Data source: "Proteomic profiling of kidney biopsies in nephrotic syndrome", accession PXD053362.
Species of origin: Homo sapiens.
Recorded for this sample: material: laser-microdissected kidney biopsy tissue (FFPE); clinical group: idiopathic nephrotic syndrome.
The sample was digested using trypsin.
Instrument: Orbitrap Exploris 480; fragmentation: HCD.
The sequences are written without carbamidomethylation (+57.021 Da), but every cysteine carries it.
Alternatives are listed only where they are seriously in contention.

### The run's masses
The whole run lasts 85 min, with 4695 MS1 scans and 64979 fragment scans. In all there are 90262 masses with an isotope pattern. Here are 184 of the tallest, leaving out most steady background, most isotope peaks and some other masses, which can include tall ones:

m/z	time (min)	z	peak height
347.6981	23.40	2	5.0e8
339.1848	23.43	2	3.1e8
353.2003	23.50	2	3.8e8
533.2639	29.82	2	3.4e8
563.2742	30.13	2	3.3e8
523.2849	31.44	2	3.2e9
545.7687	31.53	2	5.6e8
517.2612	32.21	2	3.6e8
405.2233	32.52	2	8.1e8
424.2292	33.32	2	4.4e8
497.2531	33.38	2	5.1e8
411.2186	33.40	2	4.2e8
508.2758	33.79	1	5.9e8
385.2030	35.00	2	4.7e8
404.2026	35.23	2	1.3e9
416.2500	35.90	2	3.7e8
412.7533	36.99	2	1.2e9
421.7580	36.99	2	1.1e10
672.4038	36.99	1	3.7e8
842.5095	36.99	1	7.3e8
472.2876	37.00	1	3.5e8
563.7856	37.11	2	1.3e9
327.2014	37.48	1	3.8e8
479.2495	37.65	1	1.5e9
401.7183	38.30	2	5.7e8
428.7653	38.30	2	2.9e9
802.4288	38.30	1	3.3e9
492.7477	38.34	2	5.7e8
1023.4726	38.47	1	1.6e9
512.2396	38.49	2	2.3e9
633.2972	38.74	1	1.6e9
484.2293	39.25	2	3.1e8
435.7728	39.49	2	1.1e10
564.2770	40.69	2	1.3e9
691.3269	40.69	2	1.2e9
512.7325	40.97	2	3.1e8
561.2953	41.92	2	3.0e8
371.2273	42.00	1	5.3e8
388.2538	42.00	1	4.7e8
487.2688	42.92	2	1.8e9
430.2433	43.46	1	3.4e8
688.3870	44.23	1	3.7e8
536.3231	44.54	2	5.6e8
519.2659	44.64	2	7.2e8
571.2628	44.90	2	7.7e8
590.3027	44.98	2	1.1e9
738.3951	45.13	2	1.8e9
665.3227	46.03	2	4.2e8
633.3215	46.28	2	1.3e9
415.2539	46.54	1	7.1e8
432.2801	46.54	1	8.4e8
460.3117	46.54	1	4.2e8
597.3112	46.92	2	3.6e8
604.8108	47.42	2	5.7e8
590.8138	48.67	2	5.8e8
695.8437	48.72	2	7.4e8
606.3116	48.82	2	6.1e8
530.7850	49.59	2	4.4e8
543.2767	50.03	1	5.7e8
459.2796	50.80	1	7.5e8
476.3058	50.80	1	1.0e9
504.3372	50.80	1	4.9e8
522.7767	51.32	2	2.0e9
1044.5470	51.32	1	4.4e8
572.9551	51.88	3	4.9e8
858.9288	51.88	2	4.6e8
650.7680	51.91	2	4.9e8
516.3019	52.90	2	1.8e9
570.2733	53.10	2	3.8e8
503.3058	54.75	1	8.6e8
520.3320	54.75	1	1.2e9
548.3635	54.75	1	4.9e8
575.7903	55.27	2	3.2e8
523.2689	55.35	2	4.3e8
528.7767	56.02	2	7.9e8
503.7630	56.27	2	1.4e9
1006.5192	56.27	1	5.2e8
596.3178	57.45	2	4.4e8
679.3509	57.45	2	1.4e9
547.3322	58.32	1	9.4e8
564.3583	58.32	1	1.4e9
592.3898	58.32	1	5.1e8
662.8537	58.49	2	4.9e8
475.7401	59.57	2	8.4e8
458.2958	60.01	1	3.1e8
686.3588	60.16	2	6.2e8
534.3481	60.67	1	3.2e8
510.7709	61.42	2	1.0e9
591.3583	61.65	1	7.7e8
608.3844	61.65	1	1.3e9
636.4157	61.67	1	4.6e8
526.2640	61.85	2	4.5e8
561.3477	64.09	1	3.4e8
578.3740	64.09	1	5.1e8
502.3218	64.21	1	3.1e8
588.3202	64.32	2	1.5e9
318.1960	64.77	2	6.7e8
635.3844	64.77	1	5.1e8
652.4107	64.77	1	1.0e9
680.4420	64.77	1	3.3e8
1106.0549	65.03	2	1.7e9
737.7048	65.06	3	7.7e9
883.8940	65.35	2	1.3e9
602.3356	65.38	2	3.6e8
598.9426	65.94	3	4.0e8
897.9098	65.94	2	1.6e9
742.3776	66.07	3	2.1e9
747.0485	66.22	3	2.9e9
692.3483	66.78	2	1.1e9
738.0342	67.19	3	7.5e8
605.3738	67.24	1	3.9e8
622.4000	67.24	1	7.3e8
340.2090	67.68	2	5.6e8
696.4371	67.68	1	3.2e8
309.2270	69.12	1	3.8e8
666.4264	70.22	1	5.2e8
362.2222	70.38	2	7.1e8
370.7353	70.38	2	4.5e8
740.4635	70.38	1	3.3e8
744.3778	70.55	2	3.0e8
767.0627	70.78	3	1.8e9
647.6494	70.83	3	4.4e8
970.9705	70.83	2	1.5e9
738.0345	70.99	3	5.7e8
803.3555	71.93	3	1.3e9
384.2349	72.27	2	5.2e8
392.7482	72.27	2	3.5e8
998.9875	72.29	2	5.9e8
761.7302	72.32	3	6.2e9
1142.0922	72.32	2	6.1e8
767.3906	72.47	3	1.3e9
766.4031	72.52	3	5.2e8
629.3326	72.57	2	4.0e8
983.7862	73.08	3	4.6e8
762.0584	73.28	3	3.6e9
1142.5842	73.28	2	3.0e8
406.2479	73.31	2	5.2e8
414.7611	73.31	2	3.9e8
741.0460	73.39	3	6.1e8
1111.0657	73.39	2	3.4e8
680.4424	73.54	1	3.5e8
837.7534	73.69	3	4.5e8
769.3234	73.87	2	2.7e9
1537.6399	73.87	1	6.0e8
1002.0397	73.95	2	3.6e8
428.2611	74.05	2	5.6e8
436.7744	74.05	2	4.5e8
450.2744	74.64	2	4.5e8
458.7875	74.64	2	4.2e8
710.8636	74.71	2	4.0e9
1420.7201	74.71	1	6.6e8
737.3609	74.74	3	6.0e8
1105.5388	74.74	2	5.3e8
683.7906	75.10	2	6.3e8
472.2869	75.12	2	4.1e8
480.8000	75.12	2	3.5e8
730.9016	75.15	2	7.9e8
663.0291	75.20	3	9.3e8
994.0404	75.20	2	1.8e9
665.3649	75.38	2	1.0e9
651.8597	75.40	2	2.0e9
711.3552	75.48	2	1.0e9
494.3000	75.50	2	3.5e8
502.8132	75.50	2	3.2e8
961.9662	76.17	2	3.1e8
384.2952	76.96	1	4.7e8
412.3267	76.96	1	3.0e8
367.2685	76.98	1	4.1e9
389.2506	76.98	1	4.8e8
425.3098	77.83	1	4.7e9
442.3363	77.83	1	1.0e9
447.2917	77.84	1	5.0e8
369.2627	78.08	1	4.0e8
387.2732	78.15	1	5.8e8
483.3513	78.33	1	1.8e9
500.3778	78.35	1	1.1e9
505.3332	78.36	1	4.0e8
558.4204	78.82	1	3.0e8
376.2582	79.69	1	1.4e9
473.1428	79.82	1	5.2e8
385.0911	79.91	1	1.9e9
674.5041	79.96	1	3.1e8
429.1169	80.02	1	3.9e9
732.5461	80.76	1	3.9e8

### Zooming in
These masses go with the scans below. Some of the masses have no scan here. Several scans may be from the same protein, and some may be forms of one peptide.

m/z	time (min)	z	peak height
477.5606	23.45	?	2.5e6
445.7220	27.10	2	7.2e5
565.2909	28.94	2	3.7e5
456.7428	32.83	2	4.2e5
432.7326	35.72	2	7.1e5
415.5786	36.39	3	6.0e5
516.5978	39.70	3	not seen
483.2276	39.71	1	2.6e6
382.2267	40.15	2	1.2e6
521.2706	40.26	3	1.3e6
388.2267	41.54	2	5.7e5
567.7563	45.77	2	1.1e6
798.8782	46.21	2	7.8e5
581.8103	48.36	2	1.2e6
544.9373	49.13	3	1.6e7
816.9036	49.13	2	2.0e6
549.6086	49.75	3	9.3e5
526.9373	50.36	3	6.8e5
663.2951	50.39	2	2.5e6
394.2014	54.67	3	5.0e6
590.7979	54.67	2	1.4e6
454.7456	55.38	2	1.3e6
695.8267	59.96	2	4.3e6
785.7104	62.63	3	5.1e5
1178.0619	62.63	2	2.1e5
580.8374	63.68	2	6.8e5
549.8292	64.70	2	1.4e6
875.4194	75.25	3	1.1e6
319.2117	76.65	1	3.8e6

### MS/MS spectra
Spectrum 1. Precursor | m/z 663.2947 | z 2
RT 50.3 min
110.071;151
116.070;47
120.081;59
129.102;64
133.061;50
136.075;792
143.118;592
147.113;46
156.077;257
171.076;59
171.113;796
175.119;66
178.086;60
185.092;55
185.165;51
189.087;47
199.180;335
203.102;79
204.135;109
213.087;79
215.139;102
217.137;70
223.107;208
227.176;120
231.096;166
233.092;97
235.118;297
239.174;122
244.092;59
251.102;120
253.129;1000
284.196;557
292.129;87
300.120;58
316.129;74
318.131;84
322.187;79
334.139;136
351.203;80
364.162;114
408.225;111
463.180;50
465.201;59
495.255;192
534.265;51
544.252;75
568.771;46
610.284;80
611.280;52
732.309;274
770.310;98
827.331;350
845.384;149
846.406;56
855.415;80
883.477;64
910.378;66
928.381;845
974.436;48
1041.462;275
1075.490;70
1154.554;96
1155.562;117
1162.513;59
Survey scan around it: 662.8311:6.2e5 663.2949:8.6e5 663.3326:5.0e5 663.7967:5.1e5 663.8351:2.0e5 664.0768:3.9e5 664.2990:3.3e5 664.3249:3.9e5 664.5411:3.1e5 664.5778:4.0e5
Fragment annotation:
| m/z | ion |
|---|---|
| 156.077 | y1 +H |
| 253.129 | y2 +P |
| 544.252 | y4 +YQ |
| 732.309 | y6 +GM |
| 845.384 | y7 +L |
| 974.436 | y8 +E |
| 1075.490 | y9 +T |
| 1162.513 | y10 +S |
| 251.102 | b2 +YS |
| 235.118 | y2-H2O |
| 364.162 | y3-NH3 |
| 233.092 | b2-H2O |
| 334.139 | b3-H2O |
| 463.180 | b4-H2O |
| 223.107 | a2 |
| 300.120 | internal STE-H2O |
| 318.131 | internal STE |
| 110.071 | imm H |
| 136.075 | imm Y |
Best hit: YSTELGMYQPH
Estimated probability: 0.99
Protein: Inositol oxygenase (MIOX, Q9UGB7)

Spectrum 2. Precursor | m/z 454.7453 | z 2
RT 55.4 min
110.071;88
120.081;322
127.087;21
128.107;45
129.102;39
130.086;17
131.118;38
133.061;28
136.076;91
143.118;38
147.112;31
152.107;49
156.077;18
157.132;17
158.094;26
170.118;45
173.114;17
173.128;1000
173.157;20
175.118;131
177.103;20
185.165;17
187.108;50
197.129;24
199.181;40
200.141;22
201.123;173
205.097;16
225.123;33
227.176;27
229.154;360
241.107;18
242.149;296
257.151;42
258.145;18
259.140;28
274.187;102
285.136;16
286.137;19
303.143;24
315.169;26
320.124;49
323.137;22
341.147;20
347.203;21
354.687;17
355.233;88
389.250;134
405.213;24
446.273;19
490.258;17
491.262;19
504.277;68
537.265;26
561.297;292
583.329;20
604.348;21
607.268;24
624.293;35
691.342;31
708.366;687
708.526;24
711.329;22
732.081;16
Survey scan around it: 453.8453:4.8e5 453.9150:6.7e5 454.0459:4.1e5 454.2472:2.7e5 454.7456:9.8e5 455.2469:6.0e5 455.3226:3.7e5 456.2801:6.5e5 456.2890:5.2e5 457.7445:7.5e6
Fragment annotation:
| m/z | ion |
|---|---|
| 175.118 | y1 +R |
| 389.250 | y3 +IT |
| 504.277 | y4 +D |
| 561.297 | y5 +G |
| 708.366 | y6 +F |
| 354.687 | y6++ |
| 201.123 | b2 +SI |
| 405.213 | b4 +FG |
| 158.094 | y1-NH3 |
| 259.140 | y2-NH3 |
| 691.342 | y6-NH3 |
| 173.128 | a2 |
| 177.103 | internal FG-CO |
| 205.097 | internal FG |
| 286.137 | internal GDI |
| 320.124 | internal FGD |
| 120.081 | imm F |
Best hit: SIFGDITR
Estimated probability: 0.98
Protein: UDP-glucuronosyltransferase 2B7 (UGT2B7, P16662)

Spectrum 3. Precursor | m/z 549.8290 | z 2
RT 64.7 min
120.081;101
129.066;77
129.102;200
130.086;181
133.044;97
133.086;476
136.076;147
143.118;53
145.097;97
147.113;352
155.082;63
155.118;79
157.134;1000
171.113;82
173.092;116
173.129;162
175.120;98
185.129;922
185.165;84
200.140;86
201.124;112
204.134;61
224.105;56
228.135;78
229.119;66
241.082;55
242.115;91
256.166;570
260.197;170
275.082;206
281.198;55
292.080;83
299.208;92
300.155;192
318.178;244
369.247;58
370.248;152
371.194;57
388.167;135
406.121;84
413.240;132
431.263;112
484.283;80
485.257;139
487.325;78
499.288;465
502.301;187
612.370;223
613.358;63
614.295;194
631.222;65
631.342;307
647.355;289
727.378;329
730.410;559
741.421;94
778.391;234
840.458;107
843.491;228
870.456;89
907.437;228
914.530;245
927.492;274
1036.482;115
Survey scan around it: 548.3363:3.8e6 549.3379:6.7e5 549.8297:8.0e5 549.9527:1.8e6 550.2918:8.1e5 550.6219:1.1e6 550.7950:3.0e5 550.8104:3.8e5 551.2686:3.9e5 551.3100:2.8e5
Fragment annotation:
| m/z | ion |
|---|---|
| 147.113 | y1 +K |
| 204.134 | y2 +G |
| 318.178 | y3 +N |
| 431.263 | y4 +L |
| 502.301 | y5 +A |
| 631.342 | y6 +E |
| 730.410 | y7 +V |
| 843.491 | y8 +I |
| 914.530 | y9 +A |
| 185.129 | b2 +AL |
| 256.166 | b3 +A |
| 369.247 | b4 +I |
| 129.102 | y1-H2O |
| 130.086 | y1-NH3 |
| 157.134 | a2 |
| 200.140 | internal LN-CO |
| 201.124 | internal VE-CO |
| 228.135 | internal LN |
| 229.119 | internal VE |
| 300.155 | internal VEA |
| 413.240 | internal AIVE |
Best hit: ALAIVEALNGK
Estimated probability: 0.99
Protein: Parkinson disease protein 7 (PARK7, Q99497)

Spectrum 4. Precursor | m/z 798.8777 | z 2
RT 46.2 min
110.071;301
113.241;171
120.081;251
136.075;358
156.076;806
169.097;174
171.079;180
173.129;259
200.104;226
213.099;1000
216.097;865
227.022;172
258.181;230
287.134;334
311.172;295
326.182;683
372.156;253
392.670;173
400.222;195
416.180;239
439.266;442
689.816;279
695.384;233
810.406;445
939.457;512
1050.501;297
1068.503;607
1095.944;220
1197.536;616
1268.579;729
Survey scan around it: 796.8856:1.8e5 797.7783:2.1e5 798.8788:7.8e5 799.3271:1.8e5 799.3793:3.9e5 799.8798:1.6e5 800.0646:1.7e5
Fragment annotation:
| m/z | ion |
|---|---|
| 156.076 | y1 +H |
| 213.099 | y2 +G |
| 326.182 | y3 +L |
| 439.266 | y4 +L |
| 695.384 | y6 +QQ |
| 810.406 | y7 +D |
| 939.457 | y8 +E |
| 1068.503 | y9 +E |
| 1197.536 | y10 +E |
| 1268.579 | y11 +A |
| 400.222 | b4 |
| 1050.501 | y9-H2O |
| 689.816 | y12-H2O++ |
| 311.172 | b3-H2O |
| 173.129 | a2 |
| 200.104 | internal QA |
| 216.097 | internal SQ |
| 287.134 | internal SQA |
| 416.180 | internal SQAE |
| 110.071 | imm H |
Best hit: ISQAEEEDQQLLGH
Estimated probability: 0.99
Protein: Adenosine 5'-monophosphoramidase HINT2 (HINT2, Q9BX68)

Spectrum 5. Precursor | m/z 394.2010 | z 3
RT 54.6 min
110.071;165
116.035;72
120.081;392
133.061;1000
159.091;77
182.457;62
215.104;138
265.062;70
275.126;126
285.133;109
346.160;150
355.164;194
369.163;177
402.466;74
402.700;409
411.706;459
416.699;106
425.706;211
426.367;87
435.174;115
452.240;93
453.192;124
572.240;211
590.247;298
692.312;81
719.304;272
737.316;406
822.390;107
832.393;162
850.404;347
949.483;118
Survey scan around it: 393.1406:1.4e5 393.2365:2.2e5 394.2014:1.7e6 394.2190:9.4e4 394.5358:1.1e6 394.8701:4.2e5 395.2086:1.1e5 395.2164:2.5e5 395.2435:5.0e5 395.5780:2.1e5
Fragment annotation:
| m/z | ion |
|---|---|
| 133.061 | y1 +N |
| 453.192 | b3 +EWH |
| 590.247 | b4 +H |
| 737.316 | b5 +F |
| 369.163 | b5++ |
| 850.404 | b6 +L |
| 425.706 | b6++ |
| 949.483 | b7 +V |
| 116.035 | y1-NH3 |
| 215.104 | y2-NH3 |
| 435.174 | b3-H2O |
| 572.240 | b4-H2O |
| 719.304 | b5-H2O |
| 832.393 | b6-H2O |
| 416.699 | b6-H2O++ |
| 275.126 | internal HH |
| 110.071 | imm H |
| 120.081 | imm F |
| 159.091 | imm W |
Best hit: EWHHFLVVN
Estimated probability: 0.99
Protein: Phosphatidylethanolamine-binding protein 1 (PEBP1, P30086)

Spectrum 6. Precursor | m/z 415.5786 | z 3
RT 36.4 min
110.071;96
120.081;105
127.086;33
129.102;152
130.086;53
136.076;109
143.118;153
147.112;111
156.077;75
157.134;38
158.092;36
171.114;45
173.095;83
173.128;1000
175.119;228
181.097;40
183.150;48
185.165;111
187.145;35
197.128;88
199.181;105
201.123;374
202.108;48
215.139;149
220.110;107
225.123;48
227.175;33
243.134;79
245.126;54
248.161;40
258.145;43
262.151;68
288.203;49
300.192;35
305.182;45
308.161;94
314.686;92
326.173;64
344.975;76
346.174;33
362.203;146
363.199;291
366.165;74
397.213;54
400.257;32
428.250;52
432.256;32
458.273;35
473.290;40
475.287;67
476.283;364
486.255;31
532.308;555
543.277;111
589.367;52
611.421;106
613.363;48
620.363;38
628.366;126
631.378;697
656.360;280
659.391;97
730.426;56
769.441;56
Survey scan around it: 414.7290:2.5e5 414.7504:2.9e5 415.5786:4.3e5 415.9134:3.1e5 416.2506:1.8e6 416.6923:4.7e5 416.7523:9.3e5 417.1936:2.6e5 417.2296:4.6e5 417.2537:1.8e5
Fragment annotation:
| m/z | ion |
|---|---|
| 175.119 | y1 +R |
| 262.151 | y2 +S |
| 363.199 | y3 +T |
| 476.283 | y4 +L |
| 589.367 | y5 +I |
| 243.134 | b2 +VE(me) |
| 486.255 | b4 +KD |
| 543.277 | b5 +G |
| 656.360 | b6 +L |
| 769.441 | b7 +I |
| 158.092 | y1-NH3 |
| 245.126 | y2-NH3 |
| 346.174 | y3-NH3 |
| 173.095 | y3-H2O++ |
| 458.273 | y4-H2O |
| 225.123 | b2-H2O |
| 215.139 | a2 |
| 628.366 | a6 |
Best hit: VE(me)KDGLILTSR
Estimated probability: 0.75
Runners-up: VEK(me)DGLILTSR (0.05)
Too few site-determining ions to place the modification firmly.
Protein: Parkinson disease protein 7 (PARK7, Q99497)

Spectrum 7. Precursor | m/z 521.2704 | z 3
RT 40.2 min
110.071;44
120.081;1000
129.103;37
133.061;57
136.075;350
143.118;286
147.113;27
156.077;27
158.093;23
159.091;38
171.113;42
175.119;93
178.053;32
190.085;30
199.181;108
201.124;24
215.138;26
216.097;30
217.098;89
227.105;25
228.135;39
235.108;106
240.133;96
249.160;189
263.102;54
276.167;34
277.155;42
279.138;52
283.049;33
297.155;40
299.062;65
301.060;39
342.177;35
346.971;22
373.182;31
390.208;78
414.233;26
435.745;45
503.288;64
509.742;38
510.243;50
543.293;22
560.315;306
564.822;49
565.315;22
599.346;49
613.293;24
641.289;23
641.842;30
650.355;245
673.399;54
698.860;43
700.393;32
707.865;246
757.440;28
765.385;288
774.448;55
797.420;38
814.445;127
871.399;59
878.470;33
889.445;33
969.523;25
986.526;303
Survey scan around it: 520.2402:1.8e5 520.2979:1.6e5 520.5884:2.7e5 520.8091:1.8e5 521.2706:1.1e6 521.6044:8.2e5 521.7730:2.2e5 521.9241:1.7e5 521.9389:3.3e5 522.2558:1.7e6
Fragment annotation:
| m/z | ion |
|---|---|
| 175.119 | y1 +R |
| 276.167 | y2 +T |
| 390.208 | y3 +N |
| 560.315 | y5 +GL |
| 673.399 | y6 +L |
| 774.448 | y7 +T |
| 986.526 | y9 +PD |
| 564.822 | y10++ +K(me) |
| 650.355 | y12++ +GN |
| 707.865 | y13++ +D |
| 263.102 | b2 +FD |
| 158.093 | y1-NH3 |
| 373.182 | y3-NH3 |
| 543.293 | y5-NH3 |
| 641.842 | y12-NH3++ |
| 698.860 | y13-H2O++ |
| 871.399 | b8-H2O |
| 235.108 | a2 |
| 143.118 | internal LG-CO |
| 171.113 | internal LG |
| 215.138 | internal TL |
| 216.097 | internal NT |
| 228.135 | internal LN |
| 120.081 | imm F |
Best hit: FDGNK(me)PDTLGLNTR
Estimated probability: 0.90
Protein: UDP-glucuronosyltransferase 2B7 (UGT2B7, P16662) (or a close relative)

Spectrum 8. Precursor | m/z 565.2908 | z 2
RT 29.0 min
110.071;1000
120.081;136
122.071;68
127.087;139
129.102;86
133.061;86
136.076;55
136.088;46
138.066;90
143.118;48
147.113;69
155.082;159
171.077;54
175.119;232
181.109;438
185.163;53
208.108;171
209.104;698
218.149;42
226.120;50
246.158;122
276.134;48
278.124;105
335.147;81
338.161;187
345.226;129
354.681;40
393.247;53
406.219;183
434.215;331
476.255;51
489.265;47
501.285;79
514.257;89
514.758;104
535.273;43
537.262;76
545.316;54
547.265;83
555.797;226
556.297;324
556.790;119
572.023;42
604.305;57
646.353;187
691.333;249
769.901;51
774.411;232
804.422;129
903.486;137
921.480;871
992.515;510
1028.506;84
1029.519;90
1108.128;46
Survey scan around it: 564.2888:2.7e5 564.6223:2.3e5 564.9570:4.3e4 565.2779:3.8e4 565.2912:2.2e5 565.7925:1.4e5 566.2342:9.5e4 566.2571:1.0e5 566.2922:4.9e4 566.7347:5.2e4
Fragment annotation:
| m/z | ion |
|---|---|
| 175.119 | y1 +R |
| 345.226 | y3 +GI |
| 646.353 | y6 +TAE |
| 774.411 | y7 +Q |
| 921.480 | y8 +F |
| 992.515 | y9 +A |
| 209.104 | b2 +HA |
| 338.161 | b3-H2O |
| 181.109 | a2 |
| 276.134 | internal FQ |
| 110.071 | imm H |
| 120.081 | imm F |
Best hit: HAFQTAEGIR
Estimated probability: 0.99
Protein: Inositol oxygenase (MIOX, Q9UGB7)

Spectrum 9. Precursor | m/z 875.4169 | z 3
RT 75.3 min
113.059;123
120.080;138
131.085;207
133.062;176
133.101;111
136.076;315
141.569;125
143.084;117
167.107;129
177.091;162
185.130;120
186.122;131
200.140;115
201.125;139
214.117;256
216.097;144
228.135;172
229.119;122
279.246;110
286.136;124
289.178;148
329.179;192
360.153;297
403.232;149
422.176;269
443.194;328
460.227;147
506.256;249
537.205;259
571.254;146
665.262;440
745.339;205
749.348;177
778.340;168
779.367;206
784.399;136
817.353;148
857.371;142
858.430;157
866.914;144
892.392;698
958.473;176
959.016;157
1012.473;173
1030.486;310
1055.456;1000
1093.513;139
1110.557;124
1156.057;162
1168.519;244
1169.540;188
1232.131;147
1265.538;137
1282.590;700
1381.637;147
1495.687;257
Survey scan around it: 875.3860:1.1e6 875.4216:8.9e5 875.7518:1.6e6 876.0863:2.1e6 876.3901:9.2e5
Fragment annotation: no ion series assigned
Best hit: unidentified

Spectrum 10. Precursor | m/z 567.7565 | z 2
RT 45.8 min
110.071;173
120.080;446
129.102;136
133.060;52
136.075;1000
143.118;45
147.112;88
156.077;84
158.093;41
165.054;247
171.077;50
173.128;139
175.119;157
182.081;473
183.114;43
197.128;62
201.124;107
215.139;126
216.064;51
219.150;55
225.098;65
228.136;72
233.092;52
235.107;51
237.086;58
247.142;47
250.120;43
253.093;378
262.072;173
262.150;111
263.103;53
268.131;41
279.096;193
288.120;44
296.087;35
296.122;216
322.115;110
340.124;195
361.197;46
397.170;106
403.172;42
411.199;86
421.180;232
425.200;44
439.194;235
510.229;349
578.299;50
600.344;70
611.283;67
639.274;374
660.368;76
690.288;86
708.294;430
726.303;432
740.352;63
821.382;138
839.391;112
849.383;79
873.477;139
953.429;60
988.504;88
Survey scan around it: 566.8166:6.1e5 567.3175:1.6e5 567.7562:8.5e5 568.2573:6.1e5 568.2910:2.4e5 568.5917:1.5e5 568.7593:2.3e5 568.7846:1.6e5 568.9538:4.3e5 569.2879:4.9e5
Fragment annotation:
| m/z | ion |
|---|---|
| 182.081 | y1 +Y |
| 296.122 | y2 +N |
| 253.093 | b2 +DH |
| 340.124 | b3 +S |
| 439.194 | b4 +V |
| 510.229 | b5 +A |
| 639.274 | b6 +E |
| 726.303 | b7 +S |
| 839.391 | b8 +L |
| 953.429 | b9 +N |
| 279.096 | y2-NH3 |
| 322.115 | b3-H2O |
| 421.180 | b4-H2O |
| 708.294 | b7-H2O |
| 821.382 | b8-H2O |
| 225.098 | a2 |
| 411.199 | a4 |
| 173.128 | internal SL-CO |
| 183.114 | internal SL-H2O |
| 201.124 | internal SL |
| 228.136 | internal LN |
| 288.120 | internal AES |
| 110.071 | imm H |
| 136.075 | imm Y |
Best hit: DHSVAESLNY
Estimated probability: 0.99
Protein: Delta(3,5)-Delta(2,4)-dienoyl-CoA isomerase, mitochondrial (ECH1, Q13011)

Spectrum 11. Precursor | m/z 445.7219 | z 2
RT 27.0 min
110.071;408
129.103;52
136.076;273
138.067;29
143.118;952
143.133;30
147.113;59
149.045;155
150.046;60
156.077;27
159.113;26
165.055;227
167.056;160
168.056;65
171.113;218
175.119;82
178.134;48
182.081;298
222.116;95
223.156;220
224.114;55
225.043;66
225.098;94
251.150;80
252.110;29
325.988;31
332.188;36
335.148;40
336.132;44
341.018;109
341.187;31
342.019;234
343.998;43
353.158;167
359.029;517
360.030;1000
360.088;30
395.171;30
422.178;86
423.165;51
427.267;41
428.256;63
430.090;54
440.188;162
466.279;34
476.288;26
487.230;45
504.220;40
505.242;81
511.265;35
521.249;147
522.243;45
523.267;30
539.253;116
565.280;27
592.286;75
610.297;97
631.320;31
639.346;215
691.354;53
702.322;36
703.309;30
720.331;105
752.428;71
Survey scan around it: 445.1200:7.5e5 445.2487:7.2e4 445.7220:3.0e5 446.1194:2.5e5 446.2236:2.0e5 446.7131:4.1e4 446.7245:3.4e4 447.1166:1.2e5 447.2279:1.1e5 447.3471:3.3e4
Fragment annotation:
| m/z | ion |
|---|---|
| 182.081 | y1 +Y |
| 505.242 | y4 +HSV |
| 720.331 | y6 +TN |
| 171.113 | b2 +AV |
| 523.267 | b5 +TNH |
| 610.297 | b6 +S |
| 487.230 | y4-H2O |
| 702.322 | y6-H2O |
| 703.309 | y6-NH3 |
| 592.286 | b6-H2O |
| 691.354 | b7-H2O |
| 143.118 | a2 |
| 335.148 | internal TNH-H2O |
| 353.158 | internal TNH |
| 440.188 | internal TNHS |
| 110.071 | imm H |
| 136.076 | imm Y |
Best hit: AVTNHSVY
Estimated probability: 0.98
Protein: L-xylulose reductase (DCXR, Q7Z4W1)

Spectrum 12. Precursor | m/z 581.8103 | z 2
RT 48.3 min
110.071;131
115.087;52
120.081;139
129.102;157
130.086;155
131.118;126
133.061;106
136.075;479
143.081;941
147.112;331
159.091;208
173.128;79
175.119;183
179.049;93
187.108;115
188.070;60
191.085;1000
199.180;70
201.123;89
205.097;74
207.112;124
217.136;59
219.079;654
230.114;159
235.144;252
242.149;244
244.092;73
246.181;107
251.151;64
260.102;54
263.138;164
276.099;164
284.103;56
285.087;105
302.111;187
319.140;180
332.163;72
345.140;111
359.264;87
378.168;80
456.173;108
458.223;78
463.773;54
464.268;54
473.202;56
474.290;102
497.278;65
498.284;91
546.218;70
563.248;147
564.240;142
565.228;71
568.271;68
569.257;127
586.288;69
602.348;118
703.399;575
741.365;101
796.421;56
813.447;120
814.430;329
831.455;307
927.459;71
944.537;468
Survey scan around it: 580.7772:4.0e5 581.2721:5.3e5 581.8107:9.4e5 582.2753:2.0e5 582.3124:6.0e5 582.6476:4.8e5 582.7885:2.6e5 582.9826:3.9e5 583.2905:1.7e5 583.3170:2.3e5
Fragment annotation:
| m/z | ion |
|---|---|
| 147.112 | y1 +K |
| 246.181 | y2 +V |
| 359.264 | y3 +L |
| 474.290 | y4 +D |
| 602.348 | y5 +Q |
| 703.399 | y6 +T |
| 831.455 | y7 +Q |
| 944.537 | y8 +L |
| 219.079 | b2 +SM |
| 332.163 | b3 +L |
| 129.102 | y1-H2O |
| 130.086 | y1-NH3 |
| 813.447 | y7-H2O |
| 814.430 | y7-NH3 |
| 191.085 | a2 |
| 230.114 | internal QT |
| 242.149 | internal LQ |
| 244.092 | internal QD |
| 345.140 | internal TQD |
| 458.223 | internal TQDL |
Best hit: SMLQTQDLVK
Estimated probability: 0.99
Protein: Delta(3,5)-Delta(2,4)-dienoyl-CoA isomerase, mitochondrial (ECH1, Q13011)

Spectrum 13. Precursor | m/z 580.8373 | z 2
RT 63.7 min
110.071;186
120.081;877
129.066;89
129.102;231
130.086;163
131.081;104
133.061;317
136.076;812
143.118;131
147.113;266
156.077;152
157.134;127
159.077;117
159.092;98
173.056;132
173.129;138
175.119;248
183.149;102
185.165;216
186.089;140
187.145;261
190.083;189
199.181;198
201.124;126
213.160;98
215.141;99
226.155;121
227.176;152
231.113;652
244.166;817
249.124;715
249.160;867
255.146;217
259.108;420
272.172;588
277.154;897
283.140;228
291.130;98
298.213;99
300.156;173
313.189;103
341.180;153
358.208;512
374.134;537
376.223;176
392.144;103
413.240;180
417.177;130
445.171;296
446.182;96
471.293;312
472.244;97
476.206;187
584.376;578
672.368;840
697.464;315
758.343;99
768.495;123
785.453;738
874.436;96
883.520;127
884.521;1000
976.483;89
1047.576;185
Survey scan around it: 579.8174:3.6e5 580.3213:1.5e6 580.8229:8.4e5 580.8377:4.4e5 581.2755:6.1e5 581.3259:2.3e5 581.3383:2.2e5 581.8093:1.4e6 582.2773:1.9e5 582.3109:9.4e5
Fragment annotation:
| m/z | ion |
|---|---|
| 175.119 | y1 +R |
| 272.172 | y2 +P |
| 672.368 | y6 |
| 785.453 | y7 +I |
| 884.521 | y8 +V |
| 1047.576 | y9 +Y |
| 277.154 | b2 +IY |
| 376.223 | b3 +V |
| 255.146 | y2-NH3 |
| 358.208 | b3-H2O |
| 471.293 | b4-H2O |
| 249.160 | a2 |
| 136.076 | imm Y |
Best hit: IYVISLAEPR
Estimated probability: 0.99
Protein: Aspartate--tRNA ligase, cytoplasmic (DARS1, P14868)

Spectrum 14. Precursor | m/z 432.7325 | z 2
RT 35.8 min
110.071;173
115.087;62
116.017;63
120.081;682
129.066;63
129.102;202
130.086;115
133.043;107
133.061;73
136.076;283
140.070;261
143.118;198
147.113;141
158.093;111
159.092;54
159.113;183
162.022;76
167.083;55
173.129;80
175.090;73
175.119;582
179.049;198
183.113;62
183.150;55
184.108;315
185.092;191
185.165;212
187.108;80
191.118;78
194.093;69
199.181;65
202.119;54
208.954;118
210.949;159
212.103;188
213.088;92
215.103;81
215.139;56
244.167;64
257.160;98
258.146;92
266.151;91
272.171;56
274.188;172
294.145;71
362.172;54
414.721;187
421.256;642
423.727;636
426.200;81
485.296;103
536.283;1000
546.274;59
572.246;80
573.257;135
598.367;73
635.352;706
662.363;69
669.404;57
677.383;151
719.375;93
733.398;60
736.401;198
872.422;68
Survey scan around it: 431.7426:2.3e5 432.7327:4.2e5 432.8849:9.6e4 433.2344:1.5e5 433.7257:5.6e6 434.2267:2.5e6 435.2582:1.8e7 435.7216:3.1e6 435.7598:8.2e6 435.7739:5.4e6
Fragment annotation:
| m/z | ion |
|---|---|
| 175.119 | y1 +R |
| 274.188 | y2 +V |
| 421.256 | y3 +F |
| 536.283 | y4 +D |
| 635.352 | y5 +V |
| 736.401 | y6 +T |
| 158.093 | y1-NH3 |
| 257.160 | y2-NH3 |
| 719.375 | y6-NH3 |
| 212.103 | b2-H2O |
| 213.088 | b2-NH3 |
| 426.200 | b4-H2O |
| 202.119 | a2 |
| 423.727 | prec-H2O++ |
| 187.108 | internal VD-CO |
| 215.103 | internal VD |
| 362.172 | internal VDF |
| 120.081 | imm F |
Best hit: QTVDFVR
Estimated probability: 0.99
Protein: Inositol oxygenase (MIOX, Q9UGB7)

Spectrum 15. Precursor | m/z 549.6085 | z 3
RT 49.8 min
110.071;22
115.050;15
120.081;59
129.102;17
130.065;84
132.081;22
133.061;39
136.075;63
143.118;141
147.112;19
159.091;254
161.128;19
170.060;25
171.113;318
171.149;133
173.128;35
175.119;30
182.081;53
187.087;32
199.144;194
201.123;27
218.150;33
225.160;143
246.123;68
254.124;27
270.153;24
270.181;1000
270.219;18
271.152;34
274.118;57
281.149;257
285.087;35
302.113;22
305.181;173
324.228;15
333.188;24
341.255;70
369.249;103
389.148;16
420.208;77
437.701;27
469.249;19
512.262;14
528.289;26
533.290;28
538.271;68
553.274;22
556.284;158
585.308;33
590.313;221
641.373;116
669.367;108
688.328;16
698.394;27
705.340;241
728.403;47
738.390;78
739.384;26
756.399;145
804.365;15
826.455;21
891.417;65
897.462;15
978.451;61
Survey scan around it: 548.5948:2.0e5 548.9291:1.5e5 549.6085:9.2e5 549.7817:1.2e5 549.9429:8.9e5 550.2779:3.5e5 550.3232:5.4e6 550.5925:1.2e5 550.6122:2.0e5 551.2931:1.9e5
Fragment annotation: no ion series assigned
Best hit: no confident match

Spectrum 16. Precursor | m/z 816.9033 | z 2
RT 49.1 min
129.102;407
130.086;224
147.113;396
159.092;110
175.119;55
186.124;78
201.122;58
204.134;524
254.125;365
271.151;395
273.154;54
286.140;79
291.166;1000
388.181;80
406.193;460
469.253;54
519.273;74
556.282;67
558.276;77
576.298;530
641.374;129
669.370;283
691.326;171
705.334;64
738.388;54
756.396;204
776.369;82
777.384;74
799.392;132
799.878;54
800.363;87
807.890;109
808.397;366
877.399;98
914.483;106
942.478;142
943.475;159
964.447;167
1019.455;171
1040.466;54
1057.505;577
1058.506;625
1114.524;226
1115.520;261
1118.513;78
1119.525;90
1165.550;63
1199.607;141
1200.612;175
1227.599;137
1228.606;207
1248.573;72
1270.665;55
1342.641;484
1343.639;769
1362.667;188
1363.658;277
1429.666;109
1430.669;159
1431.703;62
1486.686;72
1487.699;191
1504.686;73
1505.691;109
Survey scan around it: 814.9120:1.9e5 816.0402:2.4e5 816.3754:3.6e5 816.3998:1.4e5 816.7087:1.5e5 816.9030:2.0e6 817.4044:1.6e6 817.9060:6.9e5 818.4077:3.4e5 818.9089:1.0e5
Fragment annotation:
| m/z | ion |
|---|---|
| 147.113 | y1 +K |
| 204.134 | y2 +G |
| 291.166 | y3 +S |
| 406.193 | y4 +D |
| 519.273 | y5 +L |
| 576.298 | y6 +G |
| 691.326 | y7 +D |
| 877.399 | y8 +W |
| 964.447 | y9 +S |
| 1362.667 | y13 |
| 271.151 | b2 +NR |
| 469.253 | b4 +PT |
| 556.282 | b5 +S |
| 669.370 | b6 +I |
| 756.396 | b7 +S |
| 942.478 | b8 +W |
| 1057.505 | b9 +D |
| 1114.524 | b10 +G |
| 1227.599 | b11 +L |
| 1342.641 | b12 +D |
| 1429.666 | b13 +S |
| 1486.686 | b14 +G |
| 129.102 | y1-H2O |
| 130.086 | y1-NH3 |
| 186.124 | y2-H2O |
| 273.154 | y3-H2O |
| 388.181 | y4-H2O |
| 1248.573 | y12-NH3 |
| 254.125 | b2-NH3 |
| 738.388 | b7-H2O |
| 1040.466 | b9-NH3 |
| 641.374 | a6 |
| 914.483 | a8 |
| 807.890 | prec-H2O++ |
| 808.397 | prec-NH3++ |
| 201.122 | internal SI |
| 286.140 | internal PTS |
| 159.092 | imm W |
| 943.475 | b8 13C |
| 1058.506 | b9 13C |
| 1115.520 | b10 13C |
| 1228.606 | b11 13C |
| 1343.639 | b12 13C |
| 1430.669 | b13 13C |
Best hit: NRPTSISWDGLDSGK
Estimated probability: 0.99
Protein: Phosphatidylethanolamine-binding protein 1 (PEBP1, P30086)

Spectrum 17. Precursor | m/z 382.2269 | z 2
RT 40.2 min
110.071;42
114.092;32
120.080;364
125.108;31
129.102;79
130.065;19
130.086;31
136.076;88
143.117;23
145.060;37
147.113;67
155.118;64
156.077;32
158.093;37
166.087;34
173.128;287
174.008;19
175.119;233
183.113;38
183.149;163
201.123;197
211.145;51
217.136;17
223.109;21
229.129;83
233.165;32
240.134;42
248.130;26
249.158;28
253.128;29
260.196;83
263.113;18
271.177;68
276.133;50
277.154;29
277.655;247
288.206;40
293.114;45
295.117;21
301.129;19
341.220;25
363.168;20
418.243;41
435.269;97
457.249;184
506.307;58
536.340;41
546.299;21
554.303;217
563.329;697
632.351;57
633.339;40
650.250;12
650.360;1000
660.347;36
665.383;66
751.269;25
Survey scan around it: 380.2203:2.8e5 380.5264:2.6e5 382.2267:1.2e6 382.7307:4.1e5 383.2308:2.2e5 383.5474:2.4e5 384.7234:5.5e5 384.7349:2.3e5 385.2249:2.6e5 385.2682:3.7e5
Fragment annotation:
| m/z | ion |
|---|---|
| 175.119 | y1 +R |
| 288.206 | y2 +L |
| 435.269 | y3 +F |
| 506.307 | y4 +A |
| 563.329 | y5 +G |
| 650.360 | y6 +S |
| 201.123 | b2 +LS |
| 158.093 | y1-NH3 |
| 271.177 | y2-NH3 |
| 418.243 | y3-NH3 |
| 546.299 | y5-NH3 |
| 632.351 | y6-H2O |
| 633.339 | y6-NH3 |
| 183.113 | b2-H2O |
| 240.134 | b3-H2O |
| 173.128 | a2 |
| 145.060 | internal SG |
| 276.133 | internal GAF |
| 363.168 | internal SGAF |
| 120.080 | imm F |
Best hit: LSGAFLR
Estimated probability: 0.99
Protein: Hydroxyproline dehydrogenase (PRODH2, Q9UF12)

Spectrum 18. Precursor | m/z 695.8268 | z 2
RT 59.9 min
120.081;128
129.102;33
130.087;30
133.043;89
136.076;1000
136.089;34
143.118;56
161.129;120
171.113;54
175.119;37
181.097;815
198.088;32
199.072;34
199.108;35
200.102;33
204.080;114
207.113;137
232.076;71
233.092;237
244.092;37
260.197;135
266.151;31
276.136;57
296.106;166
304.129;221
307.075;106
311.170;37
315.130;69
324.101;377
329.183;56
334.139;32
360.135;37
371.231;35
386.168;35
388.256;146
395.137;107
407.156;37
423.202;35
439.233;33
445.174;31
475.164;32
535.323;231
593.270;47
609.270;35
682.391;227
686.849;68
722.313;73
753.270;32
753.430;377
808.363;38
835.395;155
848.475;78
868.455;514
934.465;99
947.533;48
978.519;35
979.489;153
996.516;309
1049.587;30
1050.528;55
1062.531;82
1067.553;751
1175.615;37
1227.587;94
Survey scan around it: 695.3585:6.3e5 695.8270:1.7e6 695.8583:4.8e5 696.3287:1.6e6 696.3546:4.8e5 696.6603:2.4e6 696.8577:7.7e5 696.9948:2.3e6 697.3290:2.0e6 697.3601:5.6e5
Fragment annotation: no ion series assigned
Best hit: unknown

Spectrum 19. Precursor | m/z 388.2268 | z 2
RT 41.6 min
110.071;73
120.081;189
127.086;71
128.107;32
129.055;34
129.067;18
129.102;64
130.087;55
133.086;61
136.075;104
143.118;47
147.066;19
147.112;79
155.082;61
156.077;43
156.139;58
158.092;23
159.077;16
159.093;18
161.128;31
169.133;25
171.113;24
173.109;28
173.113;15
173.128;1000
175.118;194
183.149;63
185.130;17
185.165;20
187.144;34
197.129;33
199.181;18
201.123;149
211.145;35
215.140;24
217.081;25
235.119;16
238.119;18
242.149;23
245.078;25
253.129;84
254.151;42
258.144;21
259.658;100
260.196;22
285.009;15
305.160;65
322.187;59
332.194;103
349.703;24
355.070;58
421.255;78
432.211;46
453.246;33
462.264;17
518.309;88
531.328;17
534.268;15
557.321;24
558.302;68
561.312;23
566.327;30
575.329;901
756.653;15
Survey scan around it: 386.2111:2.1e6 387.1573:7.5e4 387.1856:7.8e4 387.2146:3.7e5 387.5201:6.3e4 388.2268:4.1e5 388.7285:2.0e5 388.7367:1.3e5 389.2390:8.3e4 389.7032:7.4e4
Fragment annotation:
| m/z | ion |
|---|---|
| 175.118 | y1 +R |
| 322.187 | y2 +F |
| 421.255 | y3 +V |
| 518.309 | y4 +P |
| 259.658 | y4++ |
| 575.329 | y5 +G |
| 201.123 | b2 +SI |
| 258.144 | b3 +G |
| 158.092 | y1-NH3 |
| 305.160 | y2-NH3 |
| 558.302 | y5-NH3 |
| 173.128 | a2 |
| 127.086 | internal GP-CO |
| 143.118 | internal IG-CO |
| 155.082 | internal GP |
| 169.133 | internal PV-CO |
| 171.113 | internal IG |
| 197.129 | internal PV |
| 254.151 | internal GPV |
| 120.081 | imm F |
Best hit: SIGPVFR
Estimated probability: 0.98
Protein: Aspartate--tRNA ligase, cytoplasmic (DARS1, P14868)

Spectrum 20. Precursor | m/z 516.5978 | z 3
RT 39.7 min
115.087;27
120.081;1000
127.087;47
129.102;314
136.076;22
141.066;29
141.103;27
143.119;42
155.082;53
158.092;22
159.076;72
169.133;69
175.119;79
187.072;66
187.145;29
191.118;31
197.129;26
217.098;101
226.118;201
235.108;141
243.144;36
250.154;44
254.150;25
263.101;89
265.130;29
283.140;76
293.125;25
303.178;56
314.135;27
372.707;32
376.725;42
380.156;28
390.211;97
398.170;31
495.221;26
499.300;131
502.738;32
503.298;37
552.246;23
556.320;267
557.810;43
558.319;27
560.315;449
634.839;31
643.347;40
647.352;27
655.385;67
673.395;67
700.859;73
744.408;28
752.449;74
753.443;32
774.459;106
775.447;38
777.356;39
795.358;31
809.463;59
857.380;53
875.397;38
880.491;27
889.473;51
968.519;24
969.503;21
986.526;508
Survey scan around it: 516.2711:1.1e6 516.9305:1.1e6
Relative to scan 7, the neutral mass is about 14.02 Da lighter. The peaks in common include that scan's b2, y1, y3, y5, y6, y7 and y9. Moved by the same mass, divided by the ion's charge: scan 7's y10++ to 557.810, y12++ to 643.347, y13++ to 700.859.
Fragment annotation:
| m/z | ion |
|---|---|
| 175.119 | y1 +R |
| 390.211 | y3 +NT |
| 503.298 | y4 +L |
| 560.315 | y5 +G |
| 673.395 | y6 +L |
| 774.459 | y7 +T |
| 889.473 | y8 +D |
| 986.526 | y9 +P |
| 557.810 | y10++ +K |
| 643.347 | y12++ +GN |
| 700.859 | y13++ +D |
| 263.101 | b2 +FD |
| 875.397 | b8 |
| 158.092 | y1-NH3 |
| 243.144 | y4-H2O++ |
| 655.385 | y6-H2O |
| 968.519 | y9-H2O |
| 969.503 | y9-NH3 |
| 634.839 | y12-NH3++ |
| 857.380 | b8-H2O |
| 235.108 | a2 |
| 314.135 | internal PDT |
| 120.081 | imm F |
Best hit: FDGNKPDTLGLNTR
Estimated probability: 0.99
Protein: UDP-glucuronosyltransferase 2B7 (UGT2B7, P16662) (or a close relative)
Likely interfering peptide: GETGPAGPAGPVGPVGAR (3+, m/z 516.27): b2 187.072, y3 303.178, y5 499.300, y6 556.320, b10 795.358, y9 809.463

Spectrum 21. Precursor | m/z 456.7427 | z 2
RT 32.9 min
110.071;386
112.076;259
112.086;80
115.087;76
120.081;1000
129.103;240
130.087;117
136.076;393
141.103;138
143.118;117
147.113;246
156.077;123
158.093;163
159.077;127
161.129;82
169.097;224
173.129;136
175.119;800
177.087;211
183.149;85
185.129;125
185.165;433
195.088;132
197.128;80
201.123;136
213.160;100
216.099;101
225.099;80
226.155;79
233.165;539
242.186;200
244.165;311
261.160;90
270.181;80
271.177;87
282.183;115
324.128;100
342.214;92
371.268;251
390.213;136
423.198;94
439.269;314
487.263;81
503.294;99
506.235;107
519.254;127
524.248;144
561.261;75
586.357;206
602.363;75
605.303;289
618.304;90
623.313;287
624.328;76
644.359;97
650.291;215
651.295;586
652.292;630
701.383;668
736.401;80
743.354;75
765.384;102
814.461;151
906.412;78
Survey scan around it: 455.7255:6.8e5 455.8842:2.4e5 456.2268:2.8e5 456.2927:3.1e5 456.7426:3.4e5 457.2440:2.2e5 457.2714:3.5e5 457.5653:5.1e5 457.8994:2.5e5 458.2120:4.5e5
Fragment annotation:
| m/z | ion |
|---|---|
| 177.087 | y2 +AS |
| 195.088 | b2 +GH |
| 324.128 | b3 +E |
| 423.198 | b4 +V |
| 524.248 | b5 +T |
| 623.313 | b6 +V |
| 736.401 | b7 +L |
| 159.077 | y2-H2O |
| 506.235 | b5-H2O |
| 605.303 | b6-H2O |
| 110.071 | imm H |
Best hit: GHEVTVLAS
Estimated probability: 0.99
Protein: UDP-glucuronosyltransferase 2B7 (UGT2B7, P16662) (or a close relative)

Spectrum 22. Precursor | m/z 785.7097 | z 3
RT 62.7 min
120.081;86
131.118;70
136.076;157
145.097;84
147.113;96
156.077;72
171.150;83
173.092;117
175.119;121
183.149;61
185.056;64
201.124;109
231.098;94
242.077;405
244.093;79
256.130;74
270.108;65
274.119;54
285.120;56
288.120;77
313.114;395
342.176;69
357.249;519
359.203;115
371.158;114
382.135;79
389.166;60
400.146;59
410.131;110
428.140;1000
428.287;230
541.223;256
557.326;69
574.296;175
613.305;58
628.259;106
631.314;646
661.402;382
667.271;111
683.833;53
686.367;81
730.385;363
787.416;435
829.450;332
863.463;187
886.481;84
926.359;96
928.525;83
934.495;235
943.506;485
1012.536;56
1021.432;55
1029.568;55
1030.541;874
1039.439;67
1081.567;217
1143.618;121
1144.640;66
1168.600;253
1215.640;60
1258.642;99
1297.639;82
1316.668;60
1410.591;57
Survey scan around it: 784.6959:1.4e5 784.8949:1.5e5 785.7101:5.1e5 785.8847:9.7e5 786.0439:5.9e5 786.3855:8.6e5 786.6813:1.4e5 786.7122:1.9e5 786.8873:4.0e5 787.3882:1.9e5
Fragment annotation:
| m/z | ion |
|---|---|
| 175.119 | y1 +R |
| 359.203 | y3 +PS |
| 574.296 | y6 +GGT |
| 631.314 | y7 +G |
| 730.385 | y8 +V |
| 829.450 | y9 +V |
| 928.525 | y10 +V |
| 1029.568 | y11 +T |
| 1215.640 | y13 +GE |
| 1316.668 | y14 +T |
| 274.119 | b2 +LC |
| 926.359 | b8 |
| 1039.439 | b9 +I |
| 342.176 | y3-NH3 |
| 613.305 | y7-H2O |
| 1012.536 | y11-NH3 |
| 1021.432 | b9-H2O |
| 256.130 | internal GTP |
| 270.108 | internal TGE-H2O |
| 288.120 | internal TGE |
| 389.166 | internal TGET |
| 136.076 | imm Y |
Best hit: LCSEDASYITGETVVVGGGTPSR
Estimated probability: 0.99
Protein: Dehydrogenase/reductase SDR family member 4 (DHRS4, Q9BTZ2)

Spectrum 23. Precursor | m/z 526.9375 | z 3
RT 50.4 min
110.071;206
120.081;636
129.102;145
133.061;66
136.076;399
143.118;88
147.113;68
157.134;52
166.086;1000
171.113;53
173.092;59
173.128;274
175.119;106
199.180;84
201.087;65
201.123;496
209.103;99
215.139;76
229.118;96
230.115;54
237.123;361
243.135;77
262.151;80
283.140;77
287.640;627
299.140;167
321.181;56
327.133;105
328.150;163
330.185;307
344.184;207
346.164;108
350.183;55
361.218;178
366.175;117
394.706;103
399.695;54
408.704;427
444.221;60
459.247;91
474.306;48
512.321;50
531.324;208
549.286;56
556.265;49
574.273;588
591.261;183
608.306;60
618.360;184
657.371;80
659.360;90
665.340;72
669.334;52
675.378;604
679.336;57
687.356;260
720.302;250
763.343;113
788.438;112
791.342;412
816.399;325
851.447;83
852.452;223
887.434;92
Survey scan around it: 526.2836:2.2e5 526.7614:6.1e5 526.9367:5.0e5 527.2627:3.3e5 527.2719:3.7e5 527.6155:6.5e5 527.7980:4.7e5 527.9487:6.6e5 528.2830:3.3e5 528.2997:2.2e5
Fragment annotation:
| m/z | ion |
|---|---|
| 175.119 | y1 +R |
| 262.151 | y2 +S |
| 361.218 | y3 +V |
| 474.306 | y4 +L |
| 531.324 | y5 +G |
| 618.360 | y6 +S |
| 675.378 | y7 +G |
| 591.261 | b5 |
| 720.302 | b6 +E |
| 791.342 | b7 +A |
| 657.371 | y7-H2O |
| 763.343 | a7 |
Best hit: KMMAD(me)EALGSGLVSR
Estimated probability: 0.60
Runners-up: K(me)MMADEALGSGLVSR (0.25)
Too few site-determining ions to place the modification firmly.
Protein: Delta(3,5)-Delta(2,4)-dienoyl-CoA isomerase, mitochondrial (ECH1, Q13011), if the peptide is right

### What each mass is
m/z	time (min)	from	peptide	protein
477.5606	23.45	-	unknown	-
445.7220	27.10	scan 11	AVTNHSVY	DCXR
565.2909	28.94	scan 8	HAFQTAEGIR	MIOX
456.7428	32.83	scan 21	GHEVTVLAS	UGT2B7 (or a close relative)
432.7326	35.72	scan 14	QTVDFVR	MIOX
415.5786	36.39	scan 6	VE(me)KDGLILTSR (site uncertain)	PARK7
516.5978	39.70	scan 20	FDGNKPDTLGLNTR	UGT2B7 (or a close relative)
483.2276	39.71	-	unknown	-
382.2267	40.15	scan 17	LSGAFLR	PRODH2
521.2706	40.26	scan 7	FDGNK(me)PDTLGLNTR	UGT2B7 (or a close relative)
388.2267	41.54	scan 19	SIGPVFR	DARS1
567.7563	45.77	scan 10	DHSVAESLNY	ECH1
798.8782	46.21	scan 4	ISQAEEEDQQLLGH	HINT2
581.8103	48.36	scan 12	SMLQTQDLVK	ECH1
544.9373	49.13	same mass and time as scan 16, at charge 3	NRPTSISWDGLDSGK	PEBP1
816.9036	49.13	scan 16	NRPTSISWDGLDSGK	PEBP1
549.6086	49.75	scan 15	unknown	-
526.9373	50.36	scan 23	KMMAD(me)EALGSGLVSR (uncertain)	ECH1, if the peptide is right
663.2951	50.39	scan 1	YSTELGMYQPH	MIOX
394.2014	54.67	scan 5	EWHHFLVVN	PEBP1
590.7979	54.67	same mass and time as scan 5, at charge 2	EWHHFLVVN	PEBP1
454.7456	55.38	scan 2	SIFGDITR	UGT2B7
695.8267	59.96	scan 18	unknown	-
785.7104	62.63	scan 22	LCSEDASYITGETVVVGGGTPSR	DHRS4
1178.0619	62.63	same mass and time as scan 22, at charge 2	LCSEDASYITGETVVVGGGTPSR	DHRS4
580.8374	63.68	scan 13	IYVISLAEPR	DARS1
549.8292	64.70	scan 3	ALAIVEALNGK	PARK7
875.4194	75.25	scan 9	unknown	-
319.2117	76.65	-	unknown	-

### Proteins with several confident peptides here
- Scans 1, 8 and 14: 3 peptides of Inositol oxygenase (MIOX, Q9UGB7). These scans cover residues 51-57, 98-107 and 172-182 of its 285 residues.
- Scans 2, 7, 20 and 21: 3 peptides of UDP-glucuronosyltransferase 2B7 (UGT2B7, P16662). These scans cover residues 50-58, 117-124 and 339-352 of its 529 residues. 2 of the peptides could also come from a close relative.
- Scans 3 and 6: 2 peptides of Parkinson disease protein 7 (PARK7, Q99497). These scans cover residues 146-156 and 165-175 of its 189 residues.
- Scans 5 and 16: 2 peptides of Phosphatidylethanolamine-binding protein 1 (PEBP1, P30086). These scans cover residues 48-62 and 83-91 of its 187 residues.
- Scans 10 and 12: 2 peptides of Delta(3,5)-Delta(2,4)-dienoyl-CoA isomerase, mitochondrial (ECH1, Q13011). These scans cover residues 284-293 and 300-309 of its 328 residues. Scan 23 may belong here too.
- Scans 13 and 19: 2 peptides of Aspartate--tRNA ligase, cytoplasmic (DARS1, P14868). These scans cover residues 142-151 and 267-273 of its 501 residues.